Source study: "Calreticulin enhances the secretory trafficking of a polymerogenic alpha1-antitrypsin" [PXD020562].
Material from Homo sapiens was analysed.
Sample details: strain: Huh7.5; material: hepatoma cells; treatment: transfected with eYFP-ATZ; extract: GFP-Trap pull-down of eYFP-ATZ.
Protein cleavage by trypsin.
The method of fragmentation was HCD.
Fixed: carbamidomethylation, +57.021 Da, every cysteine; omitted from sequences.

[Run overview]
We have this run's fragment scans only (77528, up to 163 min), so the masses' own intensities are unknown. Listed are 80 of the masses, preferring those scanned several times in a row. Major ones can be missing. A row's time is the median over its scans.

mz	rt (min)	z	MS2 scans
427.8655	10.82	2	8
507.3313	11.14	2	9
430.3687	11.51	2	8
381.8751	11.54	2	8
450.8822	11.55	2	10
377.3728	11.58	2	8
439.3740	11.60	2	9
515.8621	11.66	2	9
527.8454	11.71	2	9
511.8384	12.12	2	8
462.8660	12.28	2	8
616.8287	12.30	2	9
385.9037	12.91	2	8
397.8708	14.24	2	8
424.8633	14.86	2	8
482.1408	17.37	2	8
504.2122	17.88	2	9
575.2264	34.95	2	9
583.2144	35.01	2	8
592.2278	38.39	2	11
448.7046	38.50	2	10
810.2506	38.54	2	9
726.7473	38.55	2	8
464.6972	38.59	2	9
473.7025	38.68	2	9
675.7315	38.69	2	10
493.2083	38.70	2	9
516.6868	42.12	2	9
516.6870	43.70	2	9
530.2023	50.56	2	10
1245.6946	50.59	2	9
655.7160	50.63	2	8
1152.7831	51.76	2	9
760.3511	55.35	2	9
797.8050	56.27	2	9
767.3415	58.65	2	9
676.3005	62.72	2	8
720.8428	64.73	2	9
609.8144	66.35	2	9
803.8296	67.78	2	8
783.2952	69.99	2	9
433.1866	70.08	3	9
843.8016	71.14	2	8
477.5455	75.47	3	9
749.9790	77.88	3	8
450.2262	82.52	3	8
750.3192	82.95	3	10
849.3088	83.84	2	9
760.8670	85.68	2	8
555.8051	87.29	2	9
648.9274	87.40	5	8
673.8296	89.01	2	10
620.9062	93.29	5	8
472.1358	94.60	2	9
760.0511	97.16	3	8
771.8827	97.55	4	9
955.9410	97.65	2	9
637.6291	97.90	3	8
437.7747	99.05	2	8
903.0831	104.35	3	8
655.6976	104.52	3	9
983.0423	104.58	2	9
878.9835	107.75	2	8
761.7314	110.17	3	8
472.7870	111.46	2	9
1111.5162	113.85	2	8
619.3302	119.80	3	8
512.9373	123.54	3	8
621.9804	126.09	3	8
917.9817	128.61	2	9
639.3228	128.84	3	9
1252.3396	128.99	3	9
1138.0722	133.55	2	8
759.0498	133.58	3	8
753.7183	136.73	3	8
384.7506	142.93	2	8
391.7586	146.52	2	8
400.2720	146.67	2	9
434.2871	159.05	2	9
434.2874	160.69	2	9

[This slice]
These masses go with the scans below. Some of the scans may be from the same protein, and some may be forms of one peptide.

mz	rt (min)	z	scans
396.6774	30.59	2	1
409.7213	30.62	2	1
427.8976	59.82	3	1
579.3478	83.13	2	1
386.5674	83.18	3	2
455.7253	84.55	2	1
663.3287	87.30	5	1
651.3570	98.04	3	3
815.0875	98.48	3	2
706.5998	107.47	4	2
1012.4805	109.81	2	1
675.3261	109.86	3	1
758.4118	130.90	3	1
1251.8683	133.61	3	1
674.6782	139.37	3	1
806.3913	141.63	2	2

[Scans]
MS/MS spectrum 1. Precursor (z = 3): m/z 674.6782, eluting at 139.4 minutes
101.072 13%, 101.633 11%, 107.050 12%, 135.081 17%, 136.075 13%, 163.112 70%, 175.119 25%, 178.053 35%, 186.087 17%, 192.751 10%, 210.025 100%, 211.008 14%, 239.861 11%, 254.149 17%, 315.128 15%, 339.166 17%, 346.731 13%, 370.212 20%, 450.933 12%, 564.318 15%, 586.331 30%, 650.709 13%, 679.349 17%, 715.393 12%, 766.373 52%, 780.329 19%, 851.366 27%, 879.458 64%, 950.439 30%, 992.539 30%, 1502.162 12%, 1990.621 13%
Leading candidate: ANEAMAIDTLLISDELFR, 90%
Fragment matches: y1 175.119; y4 564.318; y5 679.349; y6 766.373; y7 879.458; y8 992.539; b2 186.087; b3 315.128

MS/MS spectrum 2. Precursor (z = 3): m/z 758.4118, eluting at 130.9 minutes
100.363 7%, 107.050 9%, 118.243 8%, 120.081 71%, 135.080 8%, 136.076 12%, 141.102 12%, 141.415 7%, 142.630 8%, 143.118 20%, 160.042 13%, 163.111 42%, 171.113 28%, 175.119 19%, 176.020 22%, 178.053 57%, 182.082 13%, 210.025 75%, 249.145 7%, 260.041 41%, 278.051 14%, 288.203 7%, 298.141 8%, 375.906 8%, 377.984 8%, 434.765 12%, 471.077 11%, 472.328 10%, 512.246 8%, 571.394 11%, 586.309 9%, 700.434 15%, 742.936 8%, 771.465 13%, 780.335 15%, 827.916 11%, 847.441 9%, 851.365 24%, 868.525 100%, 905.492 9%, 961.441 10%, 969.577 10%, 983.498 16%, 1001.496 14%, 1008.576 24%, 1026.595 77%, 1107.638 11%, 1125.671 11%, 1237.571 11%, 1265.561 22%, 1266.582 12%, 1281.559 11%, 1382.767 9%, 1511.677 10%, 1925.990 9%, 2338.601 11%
Leading candidate: AVIGMTAGATGAFVGTPAEVALIR, 99%
Fragment matches: y1 175.119; y2 288.203; y4 472.328; y5 571.394; y6 700.434; y7 771.465; y8 868.525; y8++ 434.765; y9 969.577; y10 1026.595; y11 1125.671; b2 171.113; b12 1001.496; y10-H2O 1008.576; y11-H2O 1107.638; y14-H2O 1382.767; b12-H2O 983.498; a2 143.118; int(PAE) 298.141; Imm-F 120.081

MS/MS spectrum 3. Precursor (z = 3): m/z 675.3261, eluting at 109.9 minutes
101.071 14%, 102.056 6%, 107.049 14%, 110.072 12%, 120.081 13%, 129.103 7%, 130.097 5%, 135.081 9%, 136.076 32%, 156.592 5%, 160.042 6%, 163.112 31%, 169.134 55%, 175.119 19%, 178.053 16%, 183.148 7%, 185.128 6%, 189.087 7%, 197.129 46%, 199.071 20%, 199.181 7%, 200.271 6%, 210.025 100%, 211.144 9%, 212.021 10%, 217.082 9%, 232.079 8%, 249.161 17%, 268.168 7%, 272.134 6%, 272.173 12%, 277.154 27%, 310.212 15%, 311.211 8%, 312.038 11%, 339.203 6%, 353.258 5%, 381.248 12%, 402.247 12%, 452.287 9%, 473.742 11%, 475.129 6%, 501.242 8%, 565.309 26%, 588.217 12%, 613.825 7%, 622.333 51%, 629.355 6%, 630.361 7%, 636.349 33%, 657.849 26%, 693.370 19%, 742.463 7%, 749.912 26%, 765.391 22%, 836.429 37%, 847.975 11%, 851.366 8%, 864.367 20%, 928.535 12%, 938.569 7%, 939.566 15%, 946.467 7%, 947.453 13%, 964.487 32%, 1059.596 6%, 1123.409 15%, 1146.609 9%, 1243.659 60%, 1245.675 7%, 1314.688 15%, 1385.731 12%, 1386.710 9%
Leading candidate: LYLEDDDPVQAEAYINR, 99%
Fragment matches: y1 175.119; y3 402.247; y4 565.309; y5 636.349; y6 765.391; y7 836.429; y8 964.487; b2 277.154; b7 864.367; y2-NH3 272.134; y8-NH3 947.453; y8-H2O++ 473.742; a2 249.161; int(EDDD) 475.129; Imm-Q 101.071; Imm-E 102.056; Imm-Y 136.076

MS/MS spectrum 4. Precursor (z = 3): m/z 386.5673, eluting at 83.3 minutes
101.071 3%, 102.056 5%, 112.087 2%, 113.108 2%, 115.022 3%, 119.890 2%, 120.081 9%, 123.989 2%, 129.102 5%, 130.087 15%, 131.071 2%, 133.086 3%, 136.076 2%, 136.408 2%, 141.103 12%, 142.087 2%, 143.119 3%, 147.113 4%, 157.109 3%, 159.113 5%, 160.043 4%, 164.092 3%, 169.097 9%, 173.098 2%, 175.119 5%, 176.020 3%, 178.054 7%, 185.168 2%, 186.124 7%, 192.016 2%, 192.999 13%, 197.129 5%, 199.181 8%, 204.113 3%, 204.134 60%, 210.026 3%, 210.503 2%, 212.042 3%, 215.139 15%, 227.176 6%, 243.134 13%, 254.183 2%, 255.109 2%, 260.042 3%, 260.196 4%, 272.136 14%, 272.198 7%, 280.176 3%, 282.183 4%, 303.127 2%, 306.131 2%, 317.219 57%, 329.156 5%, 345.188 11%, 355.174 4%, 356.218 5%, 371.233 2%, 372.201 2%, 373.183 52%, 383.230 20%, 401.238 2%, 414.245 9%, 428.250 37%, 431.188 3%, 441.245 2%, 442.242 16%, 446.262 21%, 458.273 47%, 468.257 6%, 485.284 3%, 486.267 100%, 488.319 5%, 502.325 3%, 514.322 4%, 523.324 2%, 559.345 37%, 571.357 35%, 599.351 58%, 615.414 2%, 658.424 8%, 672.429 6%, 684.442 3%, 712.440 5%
Leading candidate: SLRELLEGLK, 65%; alternatively SLRELELGLK, 10%
The order of two neighbouring residues is in doubt.
Fragment matches, taking the likeliest candidate: y1 147.113; y2 260.196; y3 317.219; y3++ 159.113; y4 446.262; y5 559.345; y5++ 280.176; y6 672.429; y7++ 401.238; b4 486.267; b5 599.351; b6 712.440; y1-H2O 129.102; y1-NH3 130.087; y4-H2O 428.250; b4-H2O 468.257; b8-NH3++ 441.245; a4 458.273; a5 571.357; a6 684.442; int(LL-CO) 199.181; int(EL-CO) 215.139; int(LL) 227.176; int(EL) 243.134; int(ELL) 356.218; Imm-E 102.056; Imm-R-NH3 112.087

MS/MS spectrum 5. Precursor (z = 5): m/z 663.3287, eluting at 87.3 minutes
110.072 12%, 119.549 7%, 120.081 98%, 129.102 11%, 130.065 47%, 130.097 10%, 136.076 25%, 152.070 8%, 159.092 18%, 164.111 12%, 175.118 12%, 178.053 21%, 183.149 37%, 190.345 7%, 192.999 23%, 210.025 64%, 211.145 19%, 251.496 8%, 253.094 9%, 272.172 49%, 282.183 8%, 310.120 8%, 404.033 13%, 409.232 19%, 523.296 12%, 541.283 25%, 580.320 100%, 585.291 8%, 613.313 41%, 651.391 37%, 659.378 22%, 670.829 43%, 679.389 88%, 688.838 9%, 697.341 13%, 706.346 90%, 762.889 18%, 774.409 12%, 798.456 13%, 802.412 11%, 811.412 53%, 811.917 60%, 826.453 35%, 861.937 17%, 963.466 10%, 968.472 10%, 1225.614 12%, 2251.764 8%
Leading candidate: no reliable match

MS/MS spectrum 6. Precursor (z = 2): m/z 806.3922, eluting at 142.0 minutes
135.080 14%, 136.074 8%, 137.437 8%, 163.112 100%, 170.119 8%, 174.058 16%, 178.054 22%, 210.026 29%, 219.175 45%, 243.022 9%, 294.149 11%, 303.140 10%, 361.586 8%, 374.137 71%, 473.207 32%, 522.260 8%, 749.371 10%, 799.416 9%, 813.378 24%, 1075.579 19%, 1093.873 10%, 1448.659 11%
Leading candidate: (ac)-MEAVVNLYQEVM(ox)K, 99%
Fragment matches: y2 294.149; y4 522.260; y6 813.378; b1 174.058; b3 374.137; b4 473.207; y9-CH4SO 1075.579; b12-NH3 1448.659; Imm-Y 136.074

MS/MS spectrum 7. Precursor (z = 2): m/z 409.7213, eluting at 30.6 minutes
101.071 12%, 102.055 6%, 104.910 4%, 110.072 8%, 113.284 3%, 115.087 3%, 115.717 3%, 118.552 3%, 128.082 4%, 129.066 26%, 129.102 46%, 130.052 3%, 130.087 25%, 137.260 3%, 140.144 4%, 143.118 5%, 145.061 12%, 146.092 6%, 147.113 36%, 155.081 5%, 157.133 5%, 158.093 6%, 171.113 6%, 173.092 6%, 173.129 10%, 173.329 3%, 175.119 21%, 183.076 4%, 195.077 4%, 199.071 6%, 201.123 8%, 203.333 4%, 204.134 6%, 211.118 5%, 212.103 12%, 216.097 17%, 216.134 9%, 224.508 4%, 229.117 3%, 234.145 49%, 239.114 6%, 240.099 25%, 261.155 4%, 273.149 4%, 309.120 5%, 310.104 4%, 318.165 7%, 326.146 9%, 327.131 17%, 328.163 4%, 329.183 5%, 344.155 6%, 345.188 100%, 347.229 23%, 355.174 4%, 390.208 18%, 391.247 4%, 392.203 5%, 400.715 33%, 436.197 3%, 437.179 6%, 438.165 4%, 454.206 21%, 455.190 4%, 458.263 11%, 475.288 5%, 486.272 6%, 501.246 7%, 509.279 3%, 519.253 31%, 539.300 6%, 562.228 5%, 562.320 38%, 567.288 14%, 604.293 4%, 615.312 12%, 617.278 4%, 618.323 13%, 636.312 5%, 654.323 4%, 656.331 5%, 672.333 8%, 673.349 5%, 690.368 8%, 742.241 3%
Leading candidate: QQSQLSK, 99%
Fragment matches: y1 147.113; y2 234.145; y3 347.229; y4 475.288; y5 562.320; b3 344.155; b6 672.333; y1-H2O 129.102; y1-NH3 130.087; y2-H2O 216.134; y4-NH3 458.263; y5-NH3++ 273.149; y6-NH3 673.349; b2-H2O 239.114; b2-NH3 240.099; b3-H2O 326.146; b3-NH3 327.131; b4-H2O 454.206; b4-NH3 455.190; b5-H2O 567.288; b6-H2O 654.323; a1 101.071; parent-H2O++ 400.715; int(LS-CO) 173.129; int(LS) 201.123; int(QS) 216.097; int(SQL) 329.183

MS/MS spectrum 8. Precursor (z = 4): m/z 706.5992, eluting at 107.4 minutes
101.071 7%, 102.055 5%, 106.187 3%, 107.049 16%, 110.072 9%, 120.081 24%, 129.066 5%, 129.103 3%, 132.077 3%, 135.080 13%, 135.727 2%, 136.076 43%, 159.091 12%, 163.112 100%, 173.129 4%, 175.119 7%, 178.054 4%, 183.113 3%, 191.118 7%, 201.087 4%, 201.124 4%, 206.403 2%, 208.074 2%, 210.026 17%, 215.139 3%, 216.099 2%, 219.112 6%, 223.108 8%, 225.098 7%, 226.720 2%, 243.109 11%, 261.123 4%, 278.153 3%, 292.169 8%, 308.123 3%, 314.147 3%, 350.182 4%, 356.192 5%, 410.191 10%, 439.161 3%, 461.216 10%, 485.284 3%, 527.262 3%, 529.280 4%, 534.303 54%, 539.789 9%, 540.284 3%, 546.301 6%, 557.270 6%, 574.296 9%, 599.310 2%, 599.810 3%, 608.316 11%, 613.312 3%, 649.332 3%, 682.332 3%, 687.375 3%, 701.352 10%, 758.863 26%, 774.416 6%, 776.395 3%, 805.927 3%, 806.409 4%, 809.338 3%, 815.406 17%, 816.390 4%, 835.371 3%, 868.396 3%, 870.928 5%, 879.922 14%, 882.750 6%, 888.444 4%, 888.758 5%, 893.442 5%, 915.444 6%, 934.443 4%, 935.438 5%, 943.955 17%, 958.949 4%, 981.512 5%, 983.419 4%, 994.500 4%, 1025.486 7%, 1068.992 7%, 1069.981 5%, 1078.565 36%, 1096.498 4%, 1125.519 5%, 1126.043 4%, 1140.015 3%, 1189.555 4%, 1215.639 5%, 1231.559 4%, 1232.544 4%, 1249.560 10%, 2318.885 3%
Leading candidate: FANQILSYGAELDADHPGFKDPVYR, 99%
Fragment matches: y1 175.119; y4 534.303; y5 649.332; y8 981.512; y9 1078.565; y9++ 539.789; y10 1215.639; y10++ 608.316; y12++ 701.352; y13++ 758.863; y14++ 815.406; y15++ 879.922; y16++ 915.444; y17++ 943.955; y18++ 1025.486; y19++ 1068.992; b2 219.112; b4 461.216; b5 574.296; b6 687.375; b7 774.416; b9 994.500; y10-H2O++ 599.310; y10-NH3++ 599.810; y14-H2O++ 806.409; y15-H2O++ 870.928; y17-NH3++ 935.438; b5-NH3 557.270; a2 191.118; a5 546.301; int(GA) 129.066; int(LS-CO) 173.129; int(LS-H2O) 183.113; int(AE) 201.087; int(LS) 201.124; int(NQ) 243.109; int(SYG) 308.123; int(ANQ) 314.147; int(NQI) 356.192; Imm-Q 101.071; Imm-E 102.055; Imm-H 110.072; Imm-F 120.081; Imm-Y 136.076

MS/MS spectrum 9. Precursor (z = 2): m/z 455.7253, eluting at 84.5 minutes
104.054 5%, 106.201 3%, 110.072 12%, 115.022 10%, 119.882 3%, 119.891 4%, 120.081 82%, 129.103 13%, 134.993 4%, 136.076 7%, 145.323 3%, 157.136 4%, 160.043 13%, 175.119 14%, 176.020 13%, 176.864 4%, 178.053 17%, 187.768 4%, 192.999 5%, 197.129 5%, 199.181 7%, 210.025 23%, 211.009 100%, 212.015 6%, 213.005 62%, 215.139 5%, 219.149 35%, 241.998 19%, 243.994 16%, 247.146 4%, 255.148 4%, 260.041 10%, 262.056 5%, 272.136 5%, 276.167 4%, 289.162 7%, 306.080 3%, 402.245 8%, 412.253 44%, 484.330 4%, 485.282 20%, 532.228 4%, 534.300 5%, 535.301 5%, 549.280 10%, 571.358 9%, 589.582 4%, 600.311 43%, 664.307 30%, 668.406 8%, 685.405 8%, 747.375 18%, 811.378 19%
Leading candidate: VFDM(ox)LNR, 99%
Fragment matches: y1 175.119; y2 289.162; y3 402.245; y4 549.280; y5 664.307; y6 811.378; b2 247.146; y2-NH3 272.136; y4-CH4SO 485.282; y5-CH4SO 600.311; y6-CH4SO 747.375; a2 219.149; Imm-M 104.054; Imm-F 120.081

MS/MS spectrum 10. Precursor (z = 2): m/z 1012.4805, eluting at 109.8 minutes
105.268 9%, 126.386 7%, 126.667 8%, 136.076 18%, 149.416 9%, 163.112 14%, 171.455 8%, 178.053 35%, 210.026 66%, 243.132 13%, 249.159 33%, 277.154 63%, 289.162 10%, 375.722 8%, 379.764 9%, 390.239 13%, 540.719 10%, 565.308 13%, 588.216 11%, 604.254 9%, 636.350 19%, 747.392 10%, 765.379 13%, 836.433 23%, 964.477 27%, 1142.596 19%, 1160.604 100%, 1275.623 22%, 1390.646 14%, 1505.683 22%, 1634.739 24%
Same neutral mass as scan 3, at another charge and at about the same time. Recurring here: scan 3's b2, y4, y5, y6, y7 and y8.
Leading candidate: LYLEDDDPVQAEAYINR, 99%
Fragment matches: y2 289.162; y4 565.308; y5 636.350; y6 765.379; y7 836.433; y8 964.477; y10 1160.604; y11 1275.623; y12 1390.646; y13 1505.683; y14 1634.739; b2 277.154; b3 390.239; y6-H2O 747.392; y10-H2O 1142.596; a2 249.159; int(LE) 243.132; Imm-Y 136.076

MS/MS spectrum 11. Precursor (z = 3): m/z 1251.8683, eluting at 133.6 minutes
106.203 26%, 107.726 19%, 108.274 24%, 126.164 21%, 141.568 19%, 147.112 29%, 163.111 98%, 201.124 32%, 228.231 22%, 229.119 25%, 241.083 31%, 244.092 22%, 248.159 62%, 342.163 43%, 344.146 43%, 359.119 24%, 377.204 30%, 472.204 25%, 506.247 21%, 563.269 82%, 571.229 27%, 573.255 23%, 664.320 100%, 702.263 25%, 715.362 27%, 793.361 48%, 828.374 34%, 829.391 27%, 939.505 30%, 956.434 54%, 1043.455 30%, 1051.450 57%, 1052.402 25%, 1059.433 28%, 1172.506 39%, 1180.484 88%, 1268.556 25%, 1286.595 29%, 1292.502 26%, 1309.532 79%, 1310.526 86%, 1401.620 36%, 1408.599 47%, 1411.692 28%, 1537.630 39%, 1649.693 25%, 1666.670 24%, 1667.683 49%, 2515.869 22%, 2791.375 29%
Leading candidate: MADIDNK(ac)EQSELDQDLDDVEEVEEEETGEETK, 65%; alternatively (ac)-MADIDNKEQSELDQDLDDVEEVEEEETGEETK, 25%
Too few site-determining ions to place the modification firmly.
Fragment matches, taking the likeliest candidate: y1 147.112; y2 248.159; y3 377.204; y4 506.247; y5 563.269; y6 664.320; y7 793.361; y9 1051.450; y10 1180.484; y12 1408.599; y13 1537.630; b18++ 1059.433; int(DID) 344.146; int(DQD) 359.119; int(LDQD) 472.204

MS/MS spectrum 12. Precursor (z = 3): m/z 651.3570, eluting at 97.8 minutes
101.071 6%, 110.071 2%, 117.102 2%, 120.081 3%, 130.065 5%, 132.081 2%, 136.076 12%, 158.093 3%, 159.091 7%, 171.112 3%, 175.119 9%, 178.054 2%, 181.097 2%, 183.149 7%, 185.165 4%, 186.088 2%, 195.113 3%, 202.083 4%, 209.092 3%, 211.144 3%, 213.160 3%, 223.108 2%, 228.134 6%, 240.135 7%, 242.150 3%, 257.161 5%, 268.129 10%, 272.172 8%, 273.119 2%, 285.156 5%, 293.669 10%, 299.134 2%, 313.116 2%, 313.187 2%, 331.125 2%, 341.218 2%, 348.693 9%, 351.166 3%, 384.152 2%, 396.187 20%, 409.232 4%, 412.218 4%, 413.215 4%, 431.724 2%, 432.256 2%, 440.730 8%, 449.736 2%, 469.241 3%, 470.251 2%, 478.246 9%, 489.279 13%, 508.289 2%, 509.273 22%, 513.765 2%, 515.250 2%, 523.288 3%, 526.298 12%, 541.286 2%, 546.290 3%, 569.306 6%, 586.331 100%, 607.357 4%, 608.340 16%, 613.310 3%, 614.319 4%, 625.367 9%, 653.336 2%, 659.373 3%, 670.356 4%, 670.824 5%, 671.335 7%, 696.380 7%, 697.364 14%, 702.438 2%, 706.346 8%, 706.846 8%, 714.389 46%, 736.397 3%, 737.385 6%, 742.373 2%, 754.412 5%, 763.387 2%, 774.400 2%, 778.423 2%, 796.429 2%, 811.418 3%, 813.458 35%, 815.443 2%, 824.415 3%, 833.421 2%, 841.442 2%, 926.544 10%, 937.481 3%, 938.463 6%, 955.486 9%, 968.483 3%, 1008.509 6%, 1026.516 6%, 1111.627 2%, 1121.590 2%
Leading candidate: (ac)-EVQLVETGGGLIQPGGSLR, 90%
Fragment matches: y1 175.119; y4 432.256; y5 489.279; y6 586.331; y6++ 293.669; y7 714.389; y12 1111.627; y1-NH3 158.093; y6-NH3 569.306; y6-NH3++ 285.156; y7-H2O 696.380; y7-NH3 697.364; y7-H2O++ 348.693; int(GGS) 202.083; int(GGL) 228.134; int(TGGG) 273.119; int(PGGS) 299.134; int(VQL) 341.218; int(PGGSL) 412.218; Imm-Q 101.071

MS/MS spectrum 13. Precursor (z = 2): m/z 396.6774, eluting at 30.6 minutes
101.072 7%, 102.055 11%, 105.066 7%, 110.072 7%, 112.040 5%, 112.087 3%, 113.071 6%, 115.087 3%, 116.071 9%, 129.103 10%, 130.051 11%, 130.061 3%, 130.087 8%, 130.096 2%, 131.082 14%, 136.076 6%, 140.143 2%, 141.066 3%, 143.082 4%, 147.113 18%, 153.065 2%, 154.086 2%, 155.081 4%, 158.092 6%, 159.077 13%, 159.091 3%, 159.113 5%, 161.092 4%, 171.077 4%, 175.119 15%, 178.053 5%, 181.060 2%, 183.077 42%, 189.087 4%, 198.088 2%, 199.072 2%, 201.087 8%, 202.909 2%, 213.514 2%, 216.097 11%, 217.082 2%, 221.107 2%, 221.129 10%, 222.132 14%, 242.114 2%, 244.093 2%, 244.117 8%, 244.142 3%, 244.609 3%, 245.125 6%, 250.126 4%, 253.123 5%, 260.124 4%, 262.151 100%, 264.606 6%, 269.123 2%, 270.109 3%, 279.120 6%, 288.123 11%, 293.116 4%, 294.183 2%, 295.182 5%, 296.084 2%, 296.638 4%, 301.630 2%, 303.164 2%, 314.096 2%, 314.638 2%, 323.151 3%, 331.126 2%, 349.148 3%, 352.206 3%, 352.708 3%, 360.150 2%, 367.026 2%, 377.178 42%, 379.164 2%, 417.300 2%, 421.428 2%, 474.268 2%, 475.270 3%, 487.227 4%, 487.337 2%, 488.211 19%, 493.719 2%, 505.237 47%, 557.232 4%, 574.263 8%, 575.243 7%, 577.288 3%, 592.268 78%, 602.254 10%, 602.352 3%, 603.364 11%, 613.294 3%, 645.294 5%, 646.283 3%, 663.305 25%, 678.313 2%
Leading candidate: (ac)-SASQDSR, 99%
Fragment matches: y1 175.119; y2 262.151; y3 377.178; y4 505.237; y4++ 253.123; y5 592.268; y5++ 296.638; y6 663.305; b1 130.051; b2 201.087; y1-NH3 158.092; y2-H2O 244.142; y2-NH3 245.125; y3-NH3 360.150; y4-H2O 487.227; y4-NH3 488.211; y4-H2O++ 244.117; y4-NH3++ 244.609; y5-H2O 574.263; y5-NH3 575.243; y6-H2O 645.294; y6-NH3 646.283; y6-H2O++ 323.151; b2-H2O 183.077; b3-H2O 270.109; a1 102.055; a3 260.124; int(AS-CO) 131.082; int(AS-H2O) 141.066; int(AS) 159.077; int(SQ-H2O) 198.088; int(SQ) 216.097; int(QD) 244.093; int(SQD) 331.126; Imm-Q 101.072; Imm-R-NH3 112.087

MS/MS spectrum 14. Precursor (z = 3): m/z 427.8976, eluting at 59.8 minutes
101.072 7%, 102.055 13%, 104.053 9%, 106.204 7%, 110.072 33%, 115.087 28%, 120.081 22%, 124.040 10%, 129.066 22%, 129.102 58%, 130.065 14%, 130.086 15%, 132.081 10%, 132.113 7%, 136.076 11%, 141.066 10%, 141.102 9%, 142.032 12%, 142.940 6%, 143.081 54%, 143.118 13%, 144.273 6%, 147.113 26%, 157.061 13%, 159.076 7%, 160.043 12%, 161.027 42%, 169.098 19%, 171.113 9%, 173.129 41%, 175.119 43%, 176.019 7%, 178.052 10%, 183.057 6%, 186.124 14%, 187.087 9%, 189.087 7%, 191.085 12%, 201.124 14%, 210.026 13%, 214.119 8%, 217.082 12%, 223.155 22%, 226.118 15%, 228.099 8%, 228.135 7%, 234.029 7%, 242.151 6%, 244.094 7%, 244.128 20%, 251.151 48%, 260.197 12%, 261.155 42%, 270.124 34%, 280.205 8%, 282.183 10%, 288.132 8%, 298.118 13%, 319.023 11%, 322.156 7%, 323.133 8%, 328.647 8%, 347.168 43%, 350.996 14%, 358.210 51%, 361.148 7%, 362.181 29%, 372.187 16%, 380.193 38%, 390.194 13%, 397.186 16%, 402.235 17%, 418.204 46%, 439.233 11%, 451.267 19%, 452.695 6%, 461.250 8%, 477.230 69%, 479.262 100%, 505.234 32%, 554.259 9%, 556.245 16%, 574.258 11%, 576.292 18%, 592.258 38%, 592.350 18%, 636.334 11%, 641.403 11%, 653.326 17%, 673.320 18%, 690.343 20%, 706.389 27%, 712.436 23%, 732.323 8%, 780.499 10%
Leading candidate: HLEVLNVSENK, 99%
Fragment matches: y1 147.113; y2 261.155; y3 390.194; y4 477.230; y6 690.343; b2 251.151; b3 380.193; b4 479.262; b5 592.350; b6 706.389; y1-H2O 129.102; y1-NH3 130.086; y2-NH3 244.128; y3-H2O 372.187; y3-NH3++ 187.087; y6-NH3 673.320; b3-H2O 362.181; b4-H2O 461.250; a2 223.155; a4 451.267; Imm-E 102.055; Imm-H 110.072

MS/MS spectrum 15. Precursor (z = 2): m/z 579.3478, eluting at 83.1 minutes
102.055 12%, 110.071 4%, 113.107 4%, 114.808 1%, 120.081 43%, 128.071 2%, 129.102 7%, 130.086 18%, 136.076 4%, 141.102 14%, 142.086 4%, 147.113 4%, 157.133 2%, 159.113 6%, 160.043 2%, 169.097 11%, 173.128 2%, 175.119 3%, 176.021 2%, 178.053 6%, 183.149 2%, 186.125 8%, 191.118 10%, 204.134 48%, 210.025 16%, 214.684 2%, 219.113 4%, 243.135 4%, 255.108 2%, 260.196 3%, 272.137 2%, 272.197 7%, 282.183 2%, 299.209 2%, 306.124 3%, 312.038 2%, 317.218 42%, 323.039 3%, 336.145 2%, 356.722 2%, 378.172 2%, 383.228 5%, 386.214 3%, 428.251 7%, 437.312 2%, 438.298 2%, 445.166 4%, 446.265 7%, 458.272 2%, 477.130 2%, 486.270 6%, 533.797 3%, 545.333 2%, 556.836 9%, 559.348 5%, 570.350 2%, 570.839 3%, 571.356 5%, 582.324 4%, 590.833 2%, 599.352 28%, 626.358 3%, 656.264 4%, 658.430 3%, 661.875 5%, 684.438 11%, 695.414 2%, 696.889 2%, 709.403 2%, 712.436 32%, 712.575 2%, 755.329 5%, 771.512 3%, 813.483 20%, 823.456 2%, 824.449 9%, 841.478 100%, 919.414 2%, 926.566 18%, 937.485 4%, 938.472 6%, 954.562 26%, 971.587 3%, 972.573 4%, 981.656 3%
Leading candidate: SLRELLEGLK, 75%
Fragment matches: y1 147.113; y2 260.196; y3 317.218; y4 446.265; y5 559.348; b4 486.270; b5 599.352; b6 712.436; b6++ 356.722; b7 841.478; y1-H2O 129.102; y1-NH3 130.086; y3-H2O 299.209; y4-H2O 428.251; b5-NH3 582.324; b6-NH3 695.414; b7-NH3 824.449; a2 173.128; a4 458.272; a5 571.356; a6 684.438; a7 813.483; parent-H2O++ 570.350; parent-NH3++ 570.839; int(EL) 243.135; Imm-E 102.055

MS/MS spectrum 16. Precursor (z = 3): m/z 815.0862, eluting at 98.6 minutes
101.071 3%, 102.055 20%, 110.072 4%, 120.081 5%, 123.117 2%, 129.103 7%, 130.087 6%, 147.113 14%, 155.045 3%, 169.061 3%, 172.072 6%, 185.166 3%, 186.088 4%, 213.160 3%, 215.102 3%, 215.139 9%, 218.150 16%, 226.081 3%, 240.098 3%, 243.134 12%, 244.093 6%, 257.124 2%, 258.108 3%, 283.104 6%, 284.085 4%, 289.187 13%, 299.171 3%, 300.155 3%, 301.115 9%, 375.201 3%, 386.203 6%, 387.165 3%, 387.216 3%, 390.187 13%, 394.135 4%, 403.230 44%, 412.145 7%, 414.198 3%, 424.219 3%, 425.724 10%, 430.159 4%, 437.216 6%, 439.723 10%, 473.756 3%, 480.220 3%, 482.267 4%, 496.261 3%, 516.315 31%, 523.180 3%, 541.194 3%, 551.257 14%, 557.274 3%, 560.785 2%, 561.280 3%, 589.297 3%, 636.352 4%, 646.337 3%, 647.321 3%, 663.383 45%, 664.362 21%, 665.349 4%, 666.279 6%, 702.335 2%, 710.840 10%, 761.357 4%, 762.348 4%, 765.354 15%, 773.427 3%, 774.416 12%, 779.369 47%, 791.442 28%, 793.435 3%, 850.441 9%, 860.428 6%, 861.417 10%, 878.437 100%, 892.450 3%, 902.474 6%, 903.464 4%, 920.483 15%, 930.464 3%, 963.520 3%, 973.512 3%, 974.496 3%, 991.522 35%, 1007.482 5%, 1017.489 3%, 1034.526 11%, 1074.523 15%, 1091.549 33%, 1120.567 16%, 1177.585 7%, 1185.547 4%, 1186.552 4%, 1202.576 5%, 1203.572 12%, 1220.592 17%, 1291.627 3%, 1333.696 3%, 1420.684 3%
Leading candidate: NGEEIHVVLDTPPDPALDEVRK, 90%
Fragment matches: y1 147.113; b2 172.072; b3 301.115; b4 430.159; b7 779.369; b7++ 390.187; b8 878.437; b8++ 439.723; b9 991.522; b9++ 496.261; y1-H2O 129.103; y1-NH3 130.087; b2-NH3 155.045; b3-H2O 283.104; b3-NH3 284.085; b4-H2O 412.145; b7-H2O 761.357; b7-NH3 762.348; b8-H2O 860.428; b8-NH3 861.417; b9-H2O 973.512; b9-NH3 974.496; a8 850.441; a9 963.520; int(ALD) 300.155; Imm-E 102.055; Imm-H 110.072

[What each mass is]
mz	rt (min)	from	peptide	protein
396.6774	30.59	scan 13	(ac)-SASQDSR	EIF4A1
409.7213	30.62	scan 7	QQSQLSK	TBCE
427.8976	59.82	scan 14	HLEVLNVSENK	TBCE
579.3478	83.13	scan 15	SLRELLEGLK (uncertain)	-
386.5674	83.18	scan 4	SLRELLEGLK (uncertain)	-
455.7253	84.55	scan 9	VFDM(ox)LNR	EIF4A1 (or a close relative)
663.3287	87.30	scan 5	unlabelled	-
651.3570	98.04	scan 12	(ac)-EVQLVETGGGLIQPGGSLR	IGHV3-53 (or a close relative)
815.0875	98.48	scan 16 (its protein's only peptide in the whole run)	NGEEIHVVLDTPPDPALDEVRK	PIK3CG (rests on one peptide)
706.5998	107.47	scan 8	FANQILSYGAELDADHPGFKDPVYR	PAH
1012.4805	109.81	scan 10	LYLEDDDPVQAEAYINR	COPS4
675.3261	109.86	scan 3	LYLEDDDPVQAEAYINR	COPS4
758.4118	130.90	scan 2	AVIGMTAGATGAFVGTPAEVALIR	SLC25A11
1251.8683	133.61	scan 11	MADIDNK(ac)EQSELDQDLDDVEEVEEEETGEETK (site uncertain)	NAP1L1
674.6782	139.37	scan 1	ANEAMAIDTLLISDELFR	PELO
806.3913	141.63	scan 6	(ac)-MEAVVNLYQEVM(ox)K	ELOVL1

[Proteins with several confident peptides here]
- Scans 7 and 14: 2 peptides of Tubulin-specific chaperone E (TBCE, Q15813). These scans cover residues 122-128 and 180-190 of its 527 residues.
- Scans 9 and 13: 2 peptides of Eukaryotic initiation factor 4A-I (EIF4A1, P60842). These scans cover residues 2-8 and 162-168 of its 406 residues. 1 of the peptides could also come from a close relative.